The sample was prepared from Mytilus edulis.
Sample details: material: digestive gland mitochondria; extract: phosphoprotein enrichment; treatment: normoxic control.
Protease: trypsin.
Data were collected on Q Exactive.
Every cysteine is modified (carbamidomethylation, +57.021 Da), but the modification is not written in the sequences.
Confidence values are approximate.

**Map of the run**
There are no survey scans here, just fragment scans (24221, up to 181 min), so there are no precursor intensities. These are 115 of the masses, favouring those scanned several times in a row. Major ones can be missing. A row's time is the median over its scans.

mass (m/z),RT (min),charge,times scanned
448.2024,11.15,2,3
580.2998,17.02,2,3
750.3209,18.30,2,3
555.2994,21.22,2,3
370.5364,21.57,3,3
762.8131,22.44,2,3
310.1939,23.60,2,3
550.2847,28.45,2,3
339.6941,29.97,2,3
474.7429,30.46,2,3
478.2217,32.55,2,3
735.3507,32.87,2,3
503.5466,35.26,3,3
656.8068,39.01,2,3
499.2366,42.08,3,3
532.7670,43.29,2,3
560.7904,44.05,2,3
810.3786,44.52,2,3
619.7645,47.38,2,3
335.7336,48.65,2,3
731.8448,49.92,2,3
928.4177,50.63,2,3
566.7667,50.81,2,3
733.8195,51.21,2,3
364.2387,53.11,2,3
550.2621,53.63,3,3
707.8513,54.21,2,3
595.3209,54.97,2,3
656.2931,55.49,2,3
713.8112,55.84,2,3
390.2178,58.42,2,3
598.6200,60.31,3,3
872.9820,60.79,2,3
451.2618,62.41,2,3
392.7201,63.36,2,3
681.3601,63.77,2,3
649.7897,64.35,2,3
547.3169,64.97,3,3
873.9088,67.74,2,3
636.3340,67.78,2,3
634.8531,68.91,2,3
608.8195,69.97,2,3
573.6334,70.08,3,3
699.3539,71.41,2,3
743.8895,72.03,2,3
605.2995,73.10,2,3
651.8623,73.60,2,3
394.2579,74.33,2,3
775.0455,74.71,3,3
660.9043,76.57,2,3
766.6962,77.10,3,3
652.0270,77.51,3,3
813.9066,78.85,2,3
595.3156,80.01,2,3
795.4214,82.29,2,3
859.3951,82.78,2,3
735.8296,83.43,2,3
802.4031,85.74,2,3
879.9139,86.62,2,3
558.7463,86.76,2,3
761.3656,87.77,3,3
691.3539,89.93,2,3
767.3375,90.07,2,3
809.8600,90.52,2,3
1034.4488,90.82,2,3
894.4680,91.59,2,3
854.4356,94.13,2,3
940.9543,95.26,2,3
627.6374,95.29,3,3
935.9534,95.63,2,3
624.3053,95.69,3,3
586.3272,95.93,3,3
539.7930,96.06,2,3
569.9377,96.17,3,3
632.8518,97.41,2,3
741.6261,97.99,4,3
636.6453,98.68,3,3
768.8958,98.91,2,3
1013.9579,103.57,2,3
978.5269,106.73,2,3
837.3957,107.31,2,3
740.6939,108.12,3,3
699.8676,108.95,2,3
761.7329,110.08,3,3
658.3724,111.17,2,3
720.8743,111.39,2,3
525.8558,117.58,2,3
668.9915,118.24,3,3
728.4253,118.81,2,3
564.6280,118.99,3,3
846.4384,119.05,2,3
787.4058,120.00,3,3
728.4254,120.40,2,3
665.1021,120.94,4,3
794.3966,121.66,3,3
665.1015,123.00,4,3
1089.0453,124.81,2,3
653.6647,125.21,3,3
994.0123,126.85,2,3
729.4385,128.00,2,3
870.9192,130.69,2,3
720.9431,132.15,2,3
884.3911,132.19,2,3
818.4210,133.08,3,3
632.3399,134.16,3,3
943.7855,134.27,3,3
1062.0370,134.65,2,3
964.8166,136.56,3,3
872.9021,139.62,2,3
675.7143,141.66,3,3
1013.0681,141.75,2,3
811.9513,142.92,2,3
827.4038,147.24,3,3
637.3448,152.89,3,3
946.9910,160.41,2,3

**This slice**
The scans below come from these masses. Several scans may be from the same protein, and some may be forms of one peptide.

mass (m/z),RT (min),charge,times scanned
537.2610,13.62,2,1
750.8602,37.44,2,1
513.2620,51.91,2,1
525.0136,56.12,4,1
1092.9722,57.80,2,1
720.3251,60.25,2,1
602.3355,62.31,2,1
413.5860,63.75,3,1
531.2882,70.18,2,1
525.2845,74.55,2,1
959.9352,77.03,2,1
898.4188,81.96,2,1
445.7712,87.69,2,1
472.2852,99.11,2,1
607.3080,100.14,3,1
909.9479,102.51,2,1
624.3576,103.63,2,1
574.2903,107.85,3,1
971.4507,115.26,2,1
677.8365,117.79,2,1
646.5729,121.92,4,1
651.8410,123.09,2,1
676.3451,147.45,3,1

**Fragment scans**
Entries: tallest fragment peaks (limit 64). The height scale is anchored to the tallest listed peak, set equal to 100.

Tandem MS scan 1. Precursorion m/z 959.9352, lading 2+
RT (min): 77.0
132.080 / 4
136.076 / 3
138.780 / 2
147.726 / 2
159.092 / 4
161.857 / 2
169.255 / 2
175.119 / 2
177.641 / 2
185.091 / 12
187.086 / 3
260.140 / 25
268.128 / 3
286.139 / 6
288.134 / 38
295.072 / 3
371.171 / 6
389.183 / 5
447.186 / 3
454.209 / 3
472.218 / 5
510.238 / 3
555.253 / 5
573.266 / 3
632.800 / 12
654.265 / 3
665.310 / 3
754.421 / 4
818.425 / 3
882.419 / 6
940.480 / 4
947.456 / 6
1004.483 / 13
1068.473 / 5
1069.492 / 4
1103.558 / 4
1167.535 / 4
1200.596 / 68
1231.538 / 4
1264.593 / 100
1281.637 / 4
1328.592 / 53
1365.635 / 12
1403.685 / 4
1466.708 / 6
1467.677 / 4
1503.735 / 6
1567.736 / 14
Fragment assignments: 175.12 [y1 +R], 882.42 [y7], 1068.47 [y9 +GE], 1231.54 [y10 +Y], 1328.59 [y11 +P], 288.13 [b2 +TW], 389.18 [b3 +T], 947.46 [y8-CH4SO], 1004.48 [y9-CH4SO], 1264.59 [y11-CH4SO], 1567.74 [y14-CH4SO], 371.17 [b3-H2O], 472.22 [b4-H2O], 573.27 [b5-H2O], 260.14 [a2], 447.19 [internal-PYGE], 136.08 [Imm-Y], 159.09 [Imm-W]
Top hit: TWTTTPYGESNLM[Oxidation]M[Oxidation]VR - 90%
From: Uncharacterized protein (MEDL_60639, A0A8S3UTK3)

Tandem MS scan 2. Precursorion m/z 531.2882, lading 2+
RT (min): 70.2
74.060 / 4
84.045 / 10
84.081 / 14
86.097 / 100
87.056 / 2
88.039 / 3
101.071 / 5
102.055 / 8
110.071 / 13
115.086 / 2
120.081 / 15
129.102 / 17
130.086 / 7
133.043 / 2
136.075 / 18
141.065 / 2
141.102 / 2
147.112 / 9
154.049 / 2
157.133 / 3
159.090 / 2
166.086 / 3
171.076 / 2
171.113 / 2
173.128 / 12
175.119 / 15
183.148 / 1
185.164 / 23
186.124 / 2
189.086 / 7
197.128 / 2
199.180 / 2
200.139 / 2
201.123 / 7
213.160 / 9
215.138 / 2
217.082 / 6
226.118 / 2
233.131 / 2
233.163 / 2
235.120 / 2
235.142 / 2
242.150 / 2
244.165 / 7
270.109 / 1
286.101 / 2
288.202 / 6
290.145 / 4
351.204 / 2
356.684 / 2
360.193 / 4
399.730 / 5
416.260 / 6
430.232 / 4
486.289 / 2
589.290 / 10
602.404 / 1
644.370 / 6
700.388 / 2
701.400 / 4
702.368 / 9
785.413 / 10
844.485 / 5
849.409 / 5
Fragment assignments: 175.12 [y1 +R], 290.15 [y2 +D], 589.29 [y5 +GLE], 702.37 [y6 +L], 849.41 [y7 +M[Oxidation]], 213.16 [b2 +IV], 360.19 [b3 +M[Oxidation]], 785.41 [y7-CH4SO], 185.16 [a2], 171.11 [internal-LG], 84.05 [Imm-E-H2O], 86.10 [Imm-L/I], 88.04 [Imm-D], 102.06 [Imm-E]
Top hit: IVM[Oxidation]LGLEDR - 95%
From: GDAP1 (MEDL_21237, A0A8S3RJJ6)

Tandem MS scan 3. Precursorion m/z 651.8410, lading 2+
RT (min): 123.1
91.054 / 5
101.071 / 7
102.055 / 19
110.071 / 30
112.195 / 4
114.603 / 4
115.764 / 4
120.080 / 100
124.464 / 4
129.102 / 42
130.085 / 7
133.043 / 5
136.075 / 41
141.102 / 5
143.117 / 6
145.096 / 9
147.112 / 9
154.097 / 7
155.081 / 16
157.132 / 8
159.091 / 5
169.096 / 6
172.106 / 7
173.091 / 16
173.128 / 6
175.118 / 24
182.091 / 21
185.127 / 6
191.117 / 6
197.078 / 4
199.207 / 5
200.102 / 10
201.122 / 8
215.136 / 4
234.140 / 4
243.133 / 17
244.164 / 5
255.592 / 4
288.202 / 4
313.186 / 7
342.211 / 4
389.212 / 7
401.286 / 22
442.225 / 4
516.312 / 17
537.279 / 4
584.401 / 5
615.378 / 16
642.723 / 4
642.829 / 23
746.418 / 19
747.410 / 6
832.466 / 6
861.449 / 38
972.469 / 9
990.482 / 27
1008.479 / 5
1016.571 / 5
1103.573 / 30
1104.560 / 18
Fragment assignments: 175.12 [y1 +R], 288.20 [y2 +L], 401.29 [y3 +I], 516.31 [y4 +D], 615.38 [y5 +V], 746.42 [y6 +M], 861.45 [y7 +D], 990.48 [y8 +E], 1103.57 [y9 +L], 200.10 [b2 +QA], 313.19 [b3 +L], 442.23 [b4 +E], 972.47 [y8-H2O], 182.09 [b2-H2O], 101.07 [a1], 172.11 [a2], 642.83 [p-H2O++], 102.06 [Imm-E]
Top hit: QALEDMVDILR - 99%
From: T-complex protein 1 subunit gamma (MEDL_60324, A0A8S3USK8)

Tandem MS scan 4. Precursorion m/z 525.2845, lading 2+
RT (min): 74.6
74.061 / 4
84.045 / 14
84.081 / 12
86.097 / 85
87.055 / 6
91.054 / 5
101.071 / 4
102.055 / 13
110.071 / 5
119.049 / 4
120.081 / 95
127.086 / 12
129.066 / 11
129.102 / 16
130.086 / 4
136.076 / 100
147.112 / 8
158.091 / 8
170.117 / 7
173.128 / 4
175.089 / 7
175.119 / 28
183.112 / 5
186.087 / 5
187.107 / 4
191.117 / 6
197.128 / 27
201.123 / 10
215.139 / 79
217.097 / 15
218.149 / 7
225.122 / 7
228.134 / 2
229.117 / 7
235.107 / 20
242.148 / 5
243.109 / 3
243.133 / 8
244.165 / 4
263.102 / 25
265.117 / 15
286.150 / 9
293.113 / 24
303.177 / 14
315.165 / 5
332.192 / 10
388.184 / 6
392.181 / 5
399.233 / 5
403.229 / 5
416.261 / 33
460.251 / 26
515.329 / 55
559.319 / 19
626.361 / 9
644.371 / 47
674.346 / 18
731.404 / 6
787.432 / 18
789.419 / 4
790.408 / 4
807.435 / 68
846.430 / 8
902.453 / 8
Fragment assignments: 175.12 [y1 +R], 303.18 [y2 +Q], 416.26 [y3 +L], 515.33 [y4 +V], 644.37 [y5 +E], 807.44 [y6 +Y], 243.13 [b2 +EI], 158.09 [y1-NH3], 286.15 [y2-NH3], 399.23 [y3-NH3], 626.36 [y5-H2O], 789.42 [y6-H2O], 790.41 [y6-NH3], 225.12 [b2-H2O], 388.18 [b3-H2O], 102.06 [a1], 215.14 [a2], 201.12 [internal-EV-CO], 229.12 [internal-EV], 242.15 [internal-LQ], 265.12 [internal-YE-CO], 293.11 [internal-YE], 392.18 [internal-YEV], 84.05 [Imm-E-H2O], 86.10 [Imm-L/I], 101.07 [Imm-Q], 136.08 [Imm-Y]
Top hit: EIYEVLQR - 99%
From: EHD1 (MEDL_62611, A0A8S3UZJ1)
Likely interfering peptide: FDLDVGANAK [z=2] - 147.11 [y1], 218.15 [y2], 263.10 [b2], 332.19 [y3], 403.23 [y4], 460.25 [y5], 559.32 [y6], 674.35 [y7], 787.43 [y8], 902.45 [y9]

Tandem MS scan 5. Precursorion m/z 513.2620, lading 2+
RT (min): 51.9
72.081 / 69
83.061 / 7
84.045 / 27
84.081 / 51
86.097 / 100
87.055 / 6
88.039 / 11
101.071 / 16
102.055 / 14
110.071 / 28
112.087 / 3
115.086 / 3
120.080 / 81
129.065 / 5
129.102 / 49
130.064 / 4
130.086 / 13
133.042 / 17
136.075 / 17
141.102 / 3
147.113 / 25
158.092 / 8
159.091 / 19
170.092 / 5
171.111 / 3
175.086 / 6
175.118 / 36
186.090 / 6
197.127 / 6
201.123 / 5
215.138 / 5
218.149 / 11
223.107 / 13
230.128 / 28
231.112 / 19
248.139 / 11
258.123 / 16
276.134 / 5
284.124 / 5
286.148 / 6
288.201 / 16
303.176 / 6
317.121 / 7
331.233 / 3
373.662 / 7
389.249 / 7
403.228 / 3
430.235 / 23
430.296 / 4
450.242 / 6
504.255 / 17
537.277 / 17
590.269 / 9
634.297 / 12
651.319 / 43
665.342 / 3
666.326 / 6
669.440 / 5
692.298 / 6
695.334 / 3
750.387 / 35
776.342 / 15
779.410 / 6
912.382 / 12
Fragment assignments: 175.12 [y1 +R], 303.18 [y2 +Q], 450.24 [y3 +F], 537.28 [y4 +S], 651.32 [y5 +N], 750.39 [y6 +V], 276.13 [b2 +QF], 158.09 [y1-NH3], 286.15 [y2-NH3], 634.30 [y5-NH3], 258.12 [b2-H2O], 101.07 [a1], 248.14 [a2], 504.26 [p-H2O++], 72.08 [Imm-V], 84.05 [Imm-Q-NH3], 87.06 [Imm-N], 112.09 [Imm-R-NH3], 120.08 [Imm-F]
Top hit: QFVNSFQR - 99%
From: CUB domain-containing protein (MEDL_14682, A0A8S3QVY6)

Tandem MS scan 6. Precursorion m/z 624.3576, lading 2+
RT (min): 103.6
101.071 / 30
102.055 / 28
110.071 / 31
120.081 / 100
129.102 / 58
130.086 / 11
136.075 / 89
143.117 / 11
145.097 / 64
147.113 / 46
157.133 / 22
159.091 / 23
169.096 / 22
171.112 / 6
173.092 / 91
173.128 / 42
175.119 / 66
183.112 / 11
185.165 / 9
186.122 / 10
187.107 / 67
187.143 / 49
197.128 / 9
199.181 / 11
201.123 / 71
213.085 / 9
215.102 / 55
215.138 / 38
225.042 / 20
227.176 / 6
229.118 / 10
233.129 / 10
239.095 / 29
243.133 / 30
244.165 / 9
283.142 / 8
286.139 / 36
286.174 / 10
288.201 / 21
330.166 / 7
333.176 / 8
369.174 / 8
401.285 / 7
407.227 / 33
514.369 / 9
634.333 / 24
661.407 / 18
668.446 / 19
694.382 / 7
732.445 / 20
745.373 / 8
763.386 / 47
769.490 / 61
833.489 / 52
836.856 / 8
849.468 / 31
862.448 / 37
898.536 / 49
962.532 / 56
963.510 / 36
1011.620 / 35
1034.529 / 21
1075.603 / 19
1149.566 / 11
Fragment assignments: 175.12 [y1 +R], 288.20 [y2 +L], 401.29 [y3 +L], 514.37 [y4 +L], 661.41 [y5 +M[Oxidation]], 732.45 [y6 +A], 833.49 [y7 +T], 962.53 [y8 +E], 173.09 [b2 +TA], 286.17 [b3 +L], 668.45 [y6-CH4SO], 769.49 [y7-CH4SO], 898.54 [y8-CH4SO], 1011.62 [y9-CH4SO], 145.10 [a2], 102.06 [Imm-E]
Top hit: TALETAM[Oxidation]LLLR - 99%
From: T-complex protein 1 subunit gamma (MEDL_60324, A0A8S3USK8)
Likely interfering peptide: VDATVETSLGEK [z=2] - 147.11 [y1], 215.10 [b2], 286.14 [b3], 333.18 [y3], 763.39 [y7], 862.45 [y8], 1034.53 [y10], 1149.57 [y11]

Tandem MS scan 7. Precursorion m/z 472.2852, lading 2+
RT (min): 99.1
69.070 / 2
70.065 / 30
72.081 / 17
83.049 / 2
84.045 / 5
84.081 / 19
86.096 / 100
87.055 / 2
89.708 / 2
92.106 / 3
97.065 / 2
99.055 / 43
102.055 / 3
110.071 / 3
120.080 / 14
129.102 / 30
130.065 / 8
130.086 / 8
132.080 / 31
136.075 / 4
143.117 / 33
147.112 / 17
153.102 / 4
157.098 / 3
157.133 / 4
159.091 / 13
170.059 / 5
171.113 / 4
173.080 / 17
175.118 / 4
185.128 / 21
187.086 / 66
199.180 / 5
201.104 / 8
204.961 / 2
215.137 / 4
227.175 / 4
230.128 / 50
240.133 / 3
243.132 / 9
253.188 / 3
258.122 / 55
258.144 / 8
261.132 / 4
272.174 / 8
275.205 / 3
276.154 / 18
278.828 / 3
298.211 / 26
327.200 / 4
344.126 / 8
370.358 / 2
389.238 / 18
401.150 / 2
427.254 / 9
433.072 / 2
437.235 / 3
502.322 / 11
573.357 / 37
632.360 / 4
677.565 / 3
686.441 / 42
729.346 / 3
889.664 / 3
Fragment assignments: 147.11 [y1 +K], 276.15 [y2 +E], 389.24 [y3 +L], 502.32 [y4 +L], 573.36 [y5 +A], 686.44 [y6 +I], 258.12 [b2 +AW], 129.10 [y1-H2O], 130.09 [y1-NH3], 258.14 [y2-H2O], 230.13 [a2], 157.13 [internal-IA-CO], 185.13 [internal-IA], 199.18 [internal-LL-CO], 215.14 [internal-LE-CO], 227.18 [internal-LL], 243.13 [internal-LE], 298.21 [internal-IAL], 427.25 [internal-ALLE], 84.05 [Imm-E-H2O], 84.08 [Imm-K-NH3], 86.10 [Imm-L/I], 102.06 [Imm-E], 159.09 [Imm-W]
Top hit: AWIALLEK - 99%
From: Uncharacterized protein (MEDL_41249, A0A8S3TGR2)

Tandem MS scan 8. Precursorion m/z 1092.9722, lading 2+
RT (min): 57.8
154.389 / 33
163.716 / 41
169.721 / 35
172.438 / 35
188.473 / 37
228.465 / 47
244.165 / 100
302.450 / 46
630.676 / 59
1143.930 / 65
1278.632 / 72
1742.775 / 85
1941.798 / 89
Fragment assignments: no assignments
Top hit: not identified

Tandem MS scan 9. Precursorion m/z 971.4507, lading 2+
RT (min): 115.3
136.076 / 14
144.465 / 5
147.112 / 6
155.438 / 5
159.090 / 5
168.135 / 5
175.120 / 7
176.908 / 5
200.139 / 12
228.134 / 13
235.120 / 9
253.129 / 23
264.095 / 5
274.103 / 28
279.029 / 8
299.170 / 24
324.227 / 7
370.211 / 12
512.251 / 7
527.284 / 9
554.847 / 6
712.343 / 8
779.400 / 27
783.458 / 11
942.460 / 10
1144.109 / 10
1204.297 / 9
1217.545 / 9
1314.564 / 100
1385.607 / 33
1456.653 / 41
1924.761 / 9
Fragment assignments: 175.12 [y1 +R], 712.34 [y5], 1217.55 [y9], 1314.56 [y10 +P], 1385.61 [y11 +A], 1456.65 [y12 +A], 274.10 [b3 +TGD], 136.08 [Imm-Y], 159.09 [Imm-W]
Top hit: TGDLVAAPFENDTSWYR - 90%
From: Integrase catalytic domain-containing protein (MEDL_42637, A0A8S3TF97)

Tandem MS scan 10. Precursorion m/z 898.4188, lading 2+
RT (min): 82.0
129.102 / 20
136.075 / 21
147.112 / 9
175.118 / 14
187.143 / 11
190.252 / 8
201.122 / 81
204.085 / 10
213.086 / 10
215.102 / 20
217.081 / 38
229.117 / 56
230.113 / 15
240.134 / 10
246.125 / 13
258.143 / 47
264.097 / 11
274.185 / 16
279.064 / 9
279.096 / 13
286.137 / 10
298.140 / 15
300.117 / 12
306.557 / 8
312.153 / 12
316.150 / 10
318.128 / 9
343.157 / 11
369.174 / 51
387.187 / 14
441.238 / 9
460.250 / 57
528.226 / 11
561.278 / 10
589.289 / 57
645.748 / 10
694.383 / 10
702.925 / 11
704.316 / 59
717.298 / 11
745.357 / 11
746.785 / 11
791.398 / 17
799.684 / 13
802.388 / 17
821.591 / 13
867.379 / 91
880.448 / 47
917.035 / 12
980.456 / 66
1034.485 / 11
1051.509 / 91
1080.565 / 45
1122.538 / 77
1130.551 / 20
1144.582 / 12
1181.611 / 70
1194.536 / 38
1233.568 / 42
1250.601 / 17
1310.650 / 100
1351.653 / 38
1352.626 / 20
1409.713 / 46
Fragment assignments: 147.11 [y1 +K], 460.25 [y4 +GQQ], 589.29 [y5 +E], 704.32 [y6 +D], 867.38 [y7 +Y], 980.46 [y8 +L], 1051.51 [y9 +A], 1122.54 [y10 +A], 1250.60 [y11 +Q], 1351.65 [y12 +T], 229.12 [b2 +DL], 316.15 [b3 +S], 129.10 [y1-H2O], 258.14 [y2-NH3], 1034.49 [y9-NH3], 1233.57 [y11-NH3], 298.14 [b3-H2O], 528.23 [b5-H2O], 201.12 [a2], 217.08 [internal-SE], 230.11 [internal-TQ], 279.10 [internal-YD], 300.12 [internal-SET-H2O], 318.13 [internal-SET], 136.08 [Imm-Y]
Top hit: DLSETQAALYDEGQQK - 99%
From: non-specific serine/threonine protein kinase (MEDL_58966, A0A8S3UKW2)

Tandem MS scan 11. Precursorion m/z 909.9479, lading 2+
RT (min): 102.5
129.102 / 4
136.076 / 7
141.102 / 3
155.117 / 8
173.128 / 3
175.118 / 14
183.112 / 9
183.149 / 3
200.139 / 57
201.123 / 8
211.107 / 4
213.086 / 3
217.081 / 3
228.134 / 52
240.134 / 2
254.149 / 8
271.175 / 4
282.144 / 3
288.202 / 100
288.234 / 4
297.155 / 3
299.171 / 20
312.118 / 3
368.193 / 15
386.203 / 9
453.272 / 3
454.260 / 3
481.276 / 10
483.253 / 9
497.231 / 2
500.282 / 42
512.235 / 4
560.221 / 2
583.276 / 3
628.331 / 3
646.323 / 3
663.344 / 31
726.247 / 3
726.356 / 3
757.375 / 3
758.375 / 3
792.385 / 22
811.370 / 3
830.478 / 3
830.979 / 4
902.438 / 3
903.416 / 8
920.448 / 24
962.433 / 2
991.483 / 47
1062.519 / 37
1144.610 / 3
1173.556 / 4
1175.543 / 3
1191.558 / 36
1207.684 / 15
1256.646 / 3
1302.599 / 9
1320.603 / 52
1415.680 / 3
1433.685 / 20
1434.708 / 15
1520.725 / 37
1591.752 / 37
Fragment assignments: 175.12 [y1 +R], 288.20 [y2 +L], 500.28 [y4 +PD], 663.34 [y5 +Y], 792.39 [y6 +E], 920.45 [y7 +Q], 991.48 [y8 +A], 1062.52 [y9 +A], 1191.56 [y10 +E], 1320.60 [y11 +E], 1433.69 [y12 +L], 1520.73 [y13 +S], 1591.75 [y14 +A], 228.13 [b2 +NI], 299.17 [b3 +A], 386.20 [b4 +S], 628.33 [b6 +LE], 757.38 [b7 +E], 483.25 [y4-NH3], 646.32 [y5-NH3], 902.44 [y7-H2O], 903.42 [y7-NH3], 1173.56 [y10-H2O], 1415.68 [y12-H2O], 211.11 [b2-NH3], 282.14 [b3-NH3], 368.19 [b4-H2O], 481.28 [b5-H2O], 200.14 [a2], 271.18 [a3], 173.13 [internal-SL-CO], 183.11 [internal-SL-H2O], 201.12 [internal-SL], 213.09 [internal-PD], 136.08 [Imm-Y]
Top hit: NIASLEEAAQEYPDLR - 99%
From: GDAP1 (MEDL_21237, A0A8S3RJJ6)

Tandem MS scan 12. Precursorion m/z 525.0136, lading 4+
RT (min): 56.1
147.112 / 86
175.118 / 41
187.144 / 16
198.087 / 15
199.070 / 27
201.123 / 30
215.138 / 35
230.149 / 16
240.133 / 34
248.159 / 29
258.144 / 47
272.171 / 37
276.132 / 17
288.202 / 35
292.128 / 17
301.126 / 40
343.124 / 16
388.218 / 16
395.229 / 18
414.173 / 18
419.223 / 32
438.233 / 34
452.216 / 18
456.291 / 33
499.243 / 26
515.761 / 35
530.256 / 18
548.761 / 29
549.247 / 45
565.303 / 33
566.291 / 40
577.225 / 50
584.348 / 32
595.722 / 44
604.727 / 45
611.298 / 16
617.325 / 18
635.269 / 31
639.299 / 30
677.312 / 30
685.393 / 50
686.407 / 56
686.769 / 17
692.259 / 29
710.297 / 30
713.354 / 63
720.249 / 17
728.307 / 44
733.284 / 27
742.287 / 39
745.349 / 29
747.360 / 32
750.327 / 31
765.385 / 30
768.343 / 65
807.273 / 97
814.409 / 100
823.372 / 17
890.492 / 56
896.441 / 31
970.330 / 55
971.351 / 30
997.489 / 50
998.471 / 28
Fragment assignments: 147.11 [y1 +K], 248.16 [y2 +T], 395.23 [y3 +F], 639.30 [y5 +ED], 768.34 [y6 +E], 896.44 [y7 +K], 997.49 [y8 +T], 499.24 [y8++], 530.26 [b5], 745.35 [b7 +TN], 230.15 [y2-H2O], 750.33 [y6-H2O], 611.30 [y10-H2O++], 728.31 [b7-NH3]
Top hit: KGESQTNIEITKEEDFTK - 99%
From: T-complex protein 1 subunit gamma (MEDL_60324, A0A8S3USK8)

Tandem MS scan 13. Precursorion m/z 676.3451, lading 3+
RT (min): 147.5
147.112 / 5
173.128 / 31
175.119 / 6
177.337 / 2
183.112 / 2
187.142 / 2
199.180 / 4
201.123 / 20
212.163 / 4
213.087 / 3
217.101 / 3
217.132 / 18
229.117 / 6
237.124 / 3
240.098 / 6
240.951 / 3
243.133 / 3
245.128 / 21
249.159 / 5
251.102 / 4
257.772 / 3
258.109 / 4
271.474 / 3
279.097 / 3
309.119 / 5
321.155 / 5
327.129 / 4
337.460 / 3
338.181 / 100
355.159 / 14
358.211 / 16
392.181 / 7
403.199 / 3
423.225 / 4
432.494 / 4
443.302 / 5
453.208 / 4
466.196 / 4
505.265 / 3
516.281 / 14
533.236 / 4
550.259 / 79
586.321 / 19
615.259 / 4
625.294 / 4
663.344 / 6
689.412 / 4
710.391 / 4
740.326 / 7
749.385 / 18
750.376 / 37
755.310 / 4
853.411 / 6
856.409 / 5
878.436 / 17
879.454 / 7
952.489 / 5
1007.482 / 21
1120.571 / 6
Fragment assignments: 175.12 [y1 +R], 338.18 [y2 +Y], 453.21 [y3 +D], 550.26 [y4 +P], 663.34 [y5 +I], 750.38 [y6 +S], 878.44 [y7 +Q], 1007.48 [y8 +E], 1120.57 [y9 +I], 403.20 [b4], 516.28 [b5 +L], 321.16 [y2-NH3], 533.24 [y4-NH3], 173.13 [internal-SI-CO], 183.11 [internal-SI-H2O], 201.12 [internal-SI], 213.09 [internal-PD], 217.13 [internal-PF-CO], 229.12 [internal-ID], 240.10 [internal-EQ-H2O], 243.13 [internal-IE], 245.13 [internal-PF], 251.10 [internal-DY-CO], 258.11 [internal-EQ], 279.10 [internal-DY], 358.21 [internal-PFL], 392.18 [internal-IDY], 505.27 [internal-LIDY], 586.32 [internal-PFLID], 749.39 [internal-PFLIDY]
Top hit: ASPFLIDYIEQSIPDYR - 99%
From: Ribose-phosphate pyrophosphokinase N-terminal domain-containing protein (MEDL_17092, A0A8S3R6Y6)

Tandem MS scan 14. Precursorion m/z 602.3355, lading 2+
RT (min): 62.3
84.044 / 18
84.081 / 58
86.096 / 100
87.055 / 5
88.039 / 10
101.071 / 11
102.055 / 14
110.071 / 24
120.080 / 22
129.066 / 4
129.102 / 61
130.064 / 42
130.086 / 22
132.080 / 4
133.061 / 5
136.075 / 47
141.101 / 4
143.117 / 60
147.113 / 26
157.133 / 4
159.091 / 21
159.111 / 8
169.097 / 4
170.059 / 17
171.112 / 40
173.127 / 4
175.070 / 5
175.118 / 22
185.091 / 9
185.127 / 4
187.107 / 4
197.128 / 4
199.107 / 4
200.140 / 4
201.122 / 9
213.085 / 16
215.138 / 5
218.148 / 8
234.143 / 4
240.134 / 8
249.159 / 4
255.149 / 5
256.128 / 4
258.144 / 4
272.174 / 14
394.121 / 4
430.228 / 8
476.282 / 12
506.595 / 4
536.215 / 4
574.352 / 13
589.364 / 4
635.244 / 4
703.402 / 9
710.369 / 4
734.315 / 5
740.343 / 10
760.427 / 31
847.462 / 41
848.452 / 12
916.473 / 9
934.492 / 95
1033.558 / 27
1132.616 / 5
Fragment assignments: 175.12 [y1 +R], 476.28 [y4 +STL], 589.36 [y5 +L], 703.40 [y6 +N], 760.43 [y7 +G], 847.46 [y8 +S], 934.49 [y9 +S], 1033.56 [y10 +V], 171.11 [b2 +GI], 916.47 [b10], 143.12 [a2], 159.11 [internal-VS-CO], 169.10 [internal-VS-H2O], 173.13 [internal-LS-CO], 175.07 [internal-SS], 187.11 [internal-VS], 197.13 [internal-TL-H2O], 201.12 [internal-LS], 215.14 [internal-TL], 86.10 [Imm-L/I], 87.06 [Imm-N]
Top hit: GIVSSGNLSTLR - 99%
From: non-specific serine/threonine protein kinase (MEDL_58966, A0A8S3UKW2)

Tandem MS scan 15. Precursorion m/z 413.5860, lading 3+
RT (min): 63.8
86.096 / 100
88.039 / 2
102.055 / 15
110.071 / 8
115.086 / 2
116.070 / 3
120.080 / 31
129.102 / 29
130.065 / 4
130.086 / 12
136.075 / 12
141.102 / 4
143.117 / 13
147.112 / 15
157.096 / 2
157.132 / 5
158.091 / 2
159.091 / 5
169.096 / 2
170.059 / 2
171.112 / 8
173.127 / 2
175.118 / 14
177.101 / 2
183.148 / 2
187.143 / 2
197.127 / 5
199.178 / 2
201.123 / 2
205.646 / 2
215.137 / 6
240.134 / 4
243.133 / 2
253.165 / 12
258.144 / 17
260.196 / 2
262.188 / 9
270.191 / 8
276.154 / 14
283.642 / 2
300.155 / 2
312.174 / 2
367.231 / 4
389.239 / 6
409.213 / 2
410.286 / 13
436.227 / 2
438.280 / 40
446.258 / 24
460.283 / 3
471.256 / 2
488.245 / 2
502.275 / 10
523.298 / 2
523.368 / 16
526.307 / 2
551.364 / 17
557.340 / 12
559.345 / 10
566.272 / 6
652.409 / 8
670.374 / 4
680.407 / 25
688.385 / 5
Fragment assignments: 147.11 [y1 +K], 276.15 [y2 +E], 389.24 [y3 +I], 446.26 [y4 +G], 559.35 [y5 +I], 688.39 [y6 +E], 270.19 [b2 +IR], 438.28 [b4 +PA], 551.36 [b5 +I], 680.41 [b6 +E], 129.10 [y1-H2O], 130.09 [y1-NH3], 258.14 [y2-H2O], 670.37 [y6-H2O], 253.17 [b2-NH3], 175.12 [b3-H2O++], 410.29 [a4], 523.37 [a5], 652.41 [a6], 141.10 [internal-PA-CO], 143.12 [internal-IG-CO], 169.10 [internal-PA], 171.11 [internal-IG], 215.14 [internal-IE-CO], 243.13 [internal-IE], 300.16 [internal-EIG], 86.10 [Imm-L/I], 102.06 [Imm-E]
Top hit: IRPAIEIGIEK - 99%
From: Receptor ligand binding region domain-containing protein (MEDL_33540, A0A8S3SN18)

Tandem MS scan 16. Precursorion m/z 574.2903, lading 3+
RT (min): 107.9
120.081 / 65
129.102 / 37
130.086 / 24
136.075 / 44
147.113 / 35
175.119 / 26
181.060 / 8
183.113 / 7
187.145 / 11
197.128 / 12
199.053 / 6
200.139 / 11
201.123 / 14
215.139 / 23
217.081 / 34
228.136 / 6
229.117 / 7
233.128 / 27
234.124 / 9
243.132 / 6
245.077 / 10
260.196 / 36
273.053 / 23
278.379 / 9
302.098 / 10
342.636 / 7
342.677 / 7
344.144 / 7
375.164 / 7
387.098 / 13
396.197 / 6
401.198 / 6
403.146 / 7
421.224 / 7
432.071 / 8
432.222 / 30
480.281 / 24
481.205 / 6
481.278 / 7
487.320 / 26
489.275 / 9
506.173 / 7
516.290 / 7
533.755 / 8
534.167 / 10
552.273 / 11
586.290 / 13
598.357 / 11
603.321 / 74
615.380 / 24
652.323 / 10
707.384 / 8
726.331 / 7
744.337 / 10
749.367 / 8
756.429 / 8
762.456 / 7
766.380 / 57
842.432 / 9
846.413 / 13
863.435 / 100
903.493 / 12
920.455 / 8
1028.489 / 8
Fragment assignments: 175.12 [y1 +R], 489.28 [y4 +SLN], 603.32 [y5 +N], 766.38 [y6 +Y], 863.44 [y7 +P], 432.22 [y7++], 215.14 [b2 +LT], 401.20 [b4 +AD], 744.34 [b7 +DLD], 586.29 [y5-NH3], 749.37 [y6-NH3], 846.41 [y7-NH3], 197.13 [b2-H2O], 726.33 [b7-H2O], 187.15 [a2], 183.11 [internal-SL-H2O], 201.12 [internal-SL], 229.12 [internal-DL], 302.10 [internal-ADD], 344.14 [internal-DDL], 375.16 [internal-PYN], 403.15 [internal-TADD], 136.08 [Imm-Y]
Top hit: LTADDLDLPYNSLNR as its M+1 isotope - 99%
From: Uncharacterized protein (MEDL_60639, A0A8S3UTK3)

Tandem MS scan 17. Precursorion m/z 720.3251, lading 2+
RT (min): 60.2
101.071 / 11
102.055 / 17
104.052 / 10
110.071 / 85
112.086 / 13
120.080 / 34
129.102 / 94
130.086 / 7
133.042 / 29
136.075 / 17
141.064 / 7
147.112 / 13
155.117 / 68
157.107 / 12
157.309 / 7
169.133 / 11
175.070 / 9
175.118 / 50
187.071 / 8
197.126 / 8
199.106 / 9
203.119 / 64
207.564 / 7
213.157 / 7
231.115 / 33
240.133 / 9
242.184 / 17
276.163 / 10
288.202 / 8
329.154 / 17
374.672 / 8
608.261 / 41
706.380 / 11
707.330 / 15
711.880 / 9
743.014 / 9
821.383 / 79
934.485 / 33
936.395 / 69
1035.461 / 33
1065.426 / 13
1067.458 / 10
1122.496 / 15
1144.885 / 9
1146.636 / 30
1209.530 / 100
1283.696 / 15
Fragment assignments: 175.12 [y1 +R], 288.20 [y2 +I], 608.26 [y4 +CC], 707.33 [y5 +V], 936.40 [y7 +DN], 1035.46 [y8 +V], 1122.50 [y9 +S], 1209.53 [y10 +S], 231.12 [b2 +VM], 157.11 [y1-H2O], 203.12 [a2], 175.07 [internal-SS], 104.05 [Imm-M], 112.09 [Imm-R-NH3], 133.04 [Imm-C(cam)]
Top hit: VMSSVDNVCCIR - 99%
From: Receptor protein-tyrosine kinase (MEDL_55070, A0A8S3UNZ7)

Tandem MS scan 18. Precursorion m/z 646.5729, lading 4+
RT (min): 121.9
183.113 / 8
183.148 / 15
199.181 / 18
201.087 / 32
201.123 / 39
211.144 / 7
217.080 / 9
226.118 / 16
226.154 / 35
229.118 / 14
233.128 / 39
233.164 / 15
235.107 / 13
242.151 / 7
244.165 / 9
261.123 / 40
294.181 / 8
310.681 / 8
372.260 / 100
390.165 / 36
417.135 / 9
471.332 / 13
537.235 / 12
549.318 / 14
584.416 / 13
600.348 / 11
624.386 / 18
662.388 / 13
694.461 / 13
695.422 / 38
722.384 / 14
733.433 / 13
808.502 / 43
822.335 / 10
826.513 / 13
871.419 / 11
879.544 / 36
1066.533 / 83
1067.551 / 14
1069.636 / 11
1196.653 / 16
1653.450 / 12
Fragment assignments: 624.39 [y5], 695.42 [y6 +A], 808.50 [y7 +L], 879.54 [y8 +A], 201.12 [b2 +LS], 183.11 [b2-H2O]
Top hit: LSDIDKDGMLDADEWALANHLIK - 60%
From: EHD1 (MEDL_62611, A0A8S3UZJ1), if the peptide is right

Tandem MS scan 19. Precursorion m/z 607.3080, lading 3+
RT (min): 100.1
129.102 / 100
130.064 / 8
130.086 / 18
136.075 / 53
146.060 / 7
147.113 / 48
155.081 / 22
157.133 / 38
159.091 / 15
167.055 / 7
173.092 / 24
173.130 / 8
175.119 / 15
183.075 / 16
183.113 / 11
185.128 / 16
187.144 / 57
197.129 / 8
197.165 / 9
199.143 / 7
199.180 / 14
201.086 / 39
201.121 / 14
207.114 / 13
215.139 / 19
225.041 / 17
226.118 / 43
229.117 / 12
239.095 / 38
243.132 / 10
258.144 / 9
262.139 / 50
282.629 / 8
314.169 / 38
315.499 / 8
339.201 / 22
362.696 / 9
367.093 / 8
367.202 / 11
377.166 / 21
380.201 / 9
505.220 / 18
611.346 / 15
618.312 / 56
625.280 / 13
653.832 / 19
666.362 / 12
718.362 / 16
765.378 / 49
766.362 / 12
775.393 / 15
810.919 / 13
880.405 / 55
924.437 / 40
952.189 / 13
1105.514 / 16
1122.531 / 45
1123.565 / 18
Fragment assignments: 147.11 [y1 +K], 262.14 [y2 +D], 377.17 [y3 +D], 505.22 [y4 +Q], 618.31 [y5 +L], 765.38 [y6 +F], 880.41 [y7 +D], 1122.53 [y9 +NK], 653.83 [y11++ +AI], 718.36 [y12++ +E], 201.09 [b2 +EA], 129.10 [y1-H2O], 130.09 [y1-NH3], 1105.51 [y9-NH3], 183.08 [b2-H2O], 367.20 [b4-H2O], 173.09 [a2], 314.17 [internal-ALE]
Top hit: EAALEAINKDFLQDDK - 99%
From: AIF1 (MEDL_35695, A0A8S3SW58)

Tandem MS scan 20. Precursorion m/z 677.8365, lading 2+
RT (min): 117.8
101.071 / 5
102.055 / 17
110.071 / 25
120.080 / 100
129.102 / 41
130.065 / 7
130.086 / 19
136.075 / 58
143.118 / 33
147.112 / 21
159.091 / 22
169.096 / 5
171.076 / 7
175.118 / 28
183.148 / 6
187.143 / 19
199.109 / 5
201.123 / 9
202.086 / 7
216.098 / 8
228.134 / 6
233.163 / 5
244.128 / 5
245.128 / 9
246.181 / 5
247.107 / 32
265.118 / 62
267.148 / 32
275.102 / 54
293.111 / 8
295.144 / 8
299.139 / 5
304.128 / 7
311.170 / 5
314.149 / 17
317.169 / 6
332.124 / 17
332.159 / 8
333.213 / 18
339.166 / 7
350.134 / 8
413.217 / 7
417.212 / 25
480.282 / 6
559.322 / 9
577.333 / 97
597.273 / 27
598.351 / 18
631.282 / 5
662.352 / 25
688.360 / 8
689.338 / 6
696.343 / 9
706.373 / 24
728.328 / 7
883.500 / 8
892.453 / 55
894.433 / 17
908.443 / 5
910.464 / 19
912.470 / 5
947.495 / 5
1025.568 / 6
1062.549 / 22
Fragment assignments: 147.11 [y1 +K], 246.18 [y2 +V], 333.21 [y3 +S], 480.28 [y4 +F], 577.33 [y5 +P], 706.37 [y6 +E], 892.45 [y7 +W], 1062.55 [y9 +GI], 293.11 [b2 +EY], 350.13 [b3 +G], 129.10 [y1-H2O], 130.09 [y1-NH3], 559.32 [y5-H2O], 688.36 [y6-H2O], 275.10 [b2-H2O], 332.12 [b3-H2O], 631.28 [b5-H2O], 102.06 [a1], 265.12 [a2], 245.13 [internal-PF], 314.15 [internal-PFS-H2O], 332.16 [internal-PFS], 120.08 [Imm-F], 136.08 [Imm-Y], 159.09 [Imm-W]
Top hit: EYGIWEPFSVK - 99%
From: T-complex protein 1 subunit gamma (MEDL_60324, A0A8S3USK8)

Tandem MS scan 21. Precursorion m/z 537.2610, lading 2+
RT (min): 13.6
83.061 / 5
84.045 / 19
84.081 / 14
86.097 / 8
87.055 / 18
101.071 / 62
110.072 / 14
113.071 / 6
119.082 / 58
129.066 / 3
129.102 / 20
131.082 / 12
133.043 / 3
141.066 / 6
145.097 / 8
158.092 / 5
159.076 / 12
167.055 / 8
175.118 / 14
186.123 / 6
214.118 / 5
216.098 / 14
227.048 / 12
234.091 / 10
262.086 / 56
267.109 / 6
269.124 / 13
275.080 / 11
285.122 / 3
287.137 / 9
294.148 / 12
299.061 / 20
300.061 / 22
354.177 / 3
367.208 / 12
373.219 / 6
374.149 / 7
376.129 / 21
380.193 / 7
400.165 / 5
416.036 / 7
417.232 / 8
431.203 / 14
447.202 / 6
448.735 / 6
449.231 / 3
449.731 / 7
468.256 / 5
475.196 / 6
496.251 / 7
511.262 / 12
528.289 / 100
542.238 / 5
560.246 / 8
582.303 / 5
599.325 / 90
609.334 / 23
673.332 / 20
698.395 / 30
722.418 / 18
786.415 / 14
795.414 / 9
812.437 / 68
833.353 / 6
Fragment assignments: 175.12 [y1 +R], 528.29 [y5], 599.33 [y6 +A], 698.40 [y7 +V], 812.44 [y8 +N], 262.09 [b2 +TC], 376.13 [b3 +N], 475.20 [b4 +V], 158.09 [y1-NH3], 511.26 [y5-NH3], 582.30 [y6-NH3], 795.41 [y8-NH3], 234.09 [a2], 447.20 [a4], 129.07 [internal-AG], 186.12 [internal-NV-CO], 214.12 [internal-NV], 275.08 [internal-CN], 354.18 [internal-PAGQ], 374.15 [internal-CNV], 84.05 [Imm-Q-NH3], 87.06 [Imm-N], 101.07 [Imm-Q], 133.04 [Imm-C(cam)]
Top hit: TCNVAPAGQR - 99%
From: ADAM17 (MEDL_63361, A0A8S3VAE9)

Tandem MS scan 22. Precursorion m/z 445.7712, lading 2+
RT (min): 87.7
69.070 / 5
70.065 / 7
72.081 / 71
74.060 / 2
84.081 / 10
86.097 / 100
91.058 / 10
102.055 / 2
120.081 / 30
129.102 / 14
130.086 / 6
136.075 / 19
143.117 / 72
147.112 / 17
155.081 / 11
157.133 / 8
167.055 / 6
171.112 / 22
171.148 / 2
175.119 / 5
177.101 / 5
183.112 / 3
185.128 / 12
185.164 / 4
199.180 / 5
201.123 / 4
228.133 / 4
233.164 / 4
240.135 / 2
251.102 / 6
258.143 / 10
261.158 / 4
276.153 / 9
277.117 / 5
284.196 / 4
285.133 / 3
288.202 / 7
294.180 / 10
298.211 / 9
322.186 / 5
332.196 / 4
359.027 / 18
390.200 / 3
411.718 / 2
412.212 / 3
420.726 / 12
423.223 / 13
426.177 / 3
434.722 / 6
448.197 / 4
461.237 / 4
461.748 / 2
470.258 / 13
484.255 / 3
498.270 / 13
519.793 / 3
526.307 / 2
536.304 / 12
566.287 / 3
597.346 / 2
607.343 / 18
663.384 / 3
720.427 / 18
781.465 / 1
Fragment assignments: 147.11 [y1 +K], 276.15 [y2 +E], 423.22 [y3 +F], 536.30 [y4 +L], 607.34 [y5 +A], 720.43 [y6 +L], 171.11 [b2 +AV], 284.20 [b3 +L], 129.10 [y1-H2O], 130.09 [y1-NH3], 258.14 [y2-H2O], 143.12 [a2], 157.13 [internal-LA-CO], 185.13 [internal-LA], 233.16 [internal-LF-CO], 261.16 [internal-LF], 277.12 [internal-FE], 298.21 [internal-LAL], 332.20 [internal-ALF], 390.20 [internal-LFE], 461.24 [internal-ALFE], 72.08 [Imm-V], 84.08 [Imm-K-NH3], 86.10 [Imm-L/I], 102.06 [Imm-E], 120.08 [Imm-F]
Top hit: AVLALFEK - 99%
From: GDAP1 (MEDL_21237, A0A8S3RJJ6)

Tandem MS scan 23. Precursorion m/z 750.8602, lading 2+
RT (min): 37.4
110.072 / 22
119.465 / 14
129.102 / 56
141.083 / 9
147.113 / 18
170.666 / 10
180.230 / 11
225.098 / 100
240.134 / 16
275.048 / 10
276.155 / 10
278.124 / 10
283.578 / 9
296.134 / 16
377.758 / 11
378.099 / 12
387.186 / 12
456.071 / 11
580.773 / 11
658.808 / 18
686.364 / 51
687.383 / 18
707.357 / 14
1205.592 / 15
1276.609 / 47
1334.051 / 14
Fragment assignments: 147.11 [y1 +K], 276.16 [y2 +E], 1205.59 [y10], 225.10 [b2 +SH], 296.13 [b3 +A], 129.10 [y1-H2O], 387.19 [y3-NH3], 278.12 [b3-H2O], 110.07 [Imm-H]
Top hit: SHASEETLELQEK - 90%
From: non-specific serine/threonine protein kinase (MEDL_58966, A0A8S3UKW2)

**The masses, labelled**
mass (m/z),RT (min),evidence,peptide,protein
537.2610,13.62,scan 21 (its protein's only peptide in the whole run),TCNVAPAGQR,ADAM17 (A0A8S3VAE9) (rests on one peptide)
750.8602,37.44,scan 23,SHASEETLELQEK,non-specific serine/threonine protein kinase (A0A8S3UKW2)
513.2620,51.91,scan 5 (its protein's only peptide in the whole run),QFVNSFQR,CUB domain-containing protein (A0A8S3QVY6) (rests on one peptide)
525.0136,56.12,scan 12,KGESQTNIEITKEEDFTK,T-complex protein 1 subunit gamma (A0A8S3USK8)
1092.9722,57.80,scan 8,unassigned,-
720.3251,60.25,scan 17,VMSSVDNVCCIR,Receptor protein-tyrosine kinase (A0A8S3UNZ7)
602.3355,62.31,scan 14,GIVSSGNLSTLR,non-specific serine/threonine protein kinase (A0A8S3UKW2)
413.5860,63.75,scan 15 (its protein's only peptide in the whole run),IRPAIEIGIEK,Receptor ligand binding region domain-containing protein (A0A8S3SN18) (rests on one peptide)
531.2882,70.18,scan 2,IVM[Oxidation]LGLEDR,GDAP1 (A0A8S3RJJ6)
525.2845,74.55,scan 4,EIYEVLQR,EHD1 (A0A8S3UZJ1)
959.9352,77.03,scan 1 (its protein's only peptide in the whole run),TWTTTPYGESNLM[Oxidation]M[Oxidation]VR,Uncharacterized protein (A0A8S3UTK3) (rests on one peptide)
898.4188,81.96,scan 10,DLSETQAALYDEGQQK,non-specific serine/threonine protein kinase (A0A8S3UKW2)
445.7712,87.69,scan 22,AVLALFEK,GDAP1 (A0A8S3RJJ6)
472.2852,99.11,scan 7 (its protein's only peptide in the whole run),AWIALLEK,Uncharacterized protein (A0A8S3TGR2) (rests on one peptide)
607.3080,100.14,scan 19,EAALEAINKDFLQDDK,AIF1 (A0A8S3SW58)
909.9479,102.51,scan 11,NIASLEEAAQEYPDLR,GDAP1 (A0A8S3RJJ6)
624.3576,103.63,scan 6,TALETAM[Oxidation]LLLR,T-complex protein 1 subunit gamma (A0A8S3USK8)
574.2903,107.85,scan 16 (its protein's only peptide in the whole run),LTADDLDLPYNSLNR as its M+1 isotope,Uncharacterized protein (A0A8S3UTK3) (rests on one peptide)
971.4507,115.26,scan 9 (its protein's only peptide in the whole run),TGDLVAAPFENDTSWYR,Integrase catalytic domain-containing protein (A0A8S3TF97) (rests on one peptide)
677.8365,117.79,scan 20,EYGIWEPFSVK,T-complex protein 1 subunit gamma (A0A8S3USK8)
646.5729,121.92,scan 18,LSDIDKDGMLDADEWALANHLIK (uncertain),"EHD1 (A0A8S3UZJ1), if the peptide is right"
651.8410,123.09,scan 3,QALEDMVDILR,T-complex protein 1 subunit gamma (A0A8S3USK8)
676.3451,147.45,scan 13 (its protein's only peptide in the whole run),ASPFLIDYIEQSIPDYR,Ribose-phosphate pyrophosphokinase N-terminal domain-containing protein (A0A8S3R6Y6) (rests on one peptide)

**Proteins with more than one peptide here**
- Scans 1 and 16: 2 peptides of Uncharacterized protein (MEDL_60639, A0A8S3UTK3). These scans cover residues 201-215 and 242-257 of its 432 residues.
- Scans 2, 11 and 22: 3 peptides of GDAP1 (MEDL_21237, A0A8S3RJJ6). These scans cover residues 20-27, 148-163 and 237-245 of its 321 residues.
- Scans 3, 6, 12 and 20: 4 peptides of T-complex protein 1 subunit gamma (MEDL_60324, A0A8S3USK8). These scans cover residues 125-135, 247-264, 490-500 and 506-516 of its 548 residues.
- Scans 10, 14 and 23: 3 peptides of non-specific serine/threonine protein kinase (MEDL_58966, A0A8S3UKW2). These scans cover residues 577-589, 1032-1047 and 1270-1281 of its 1312 residues.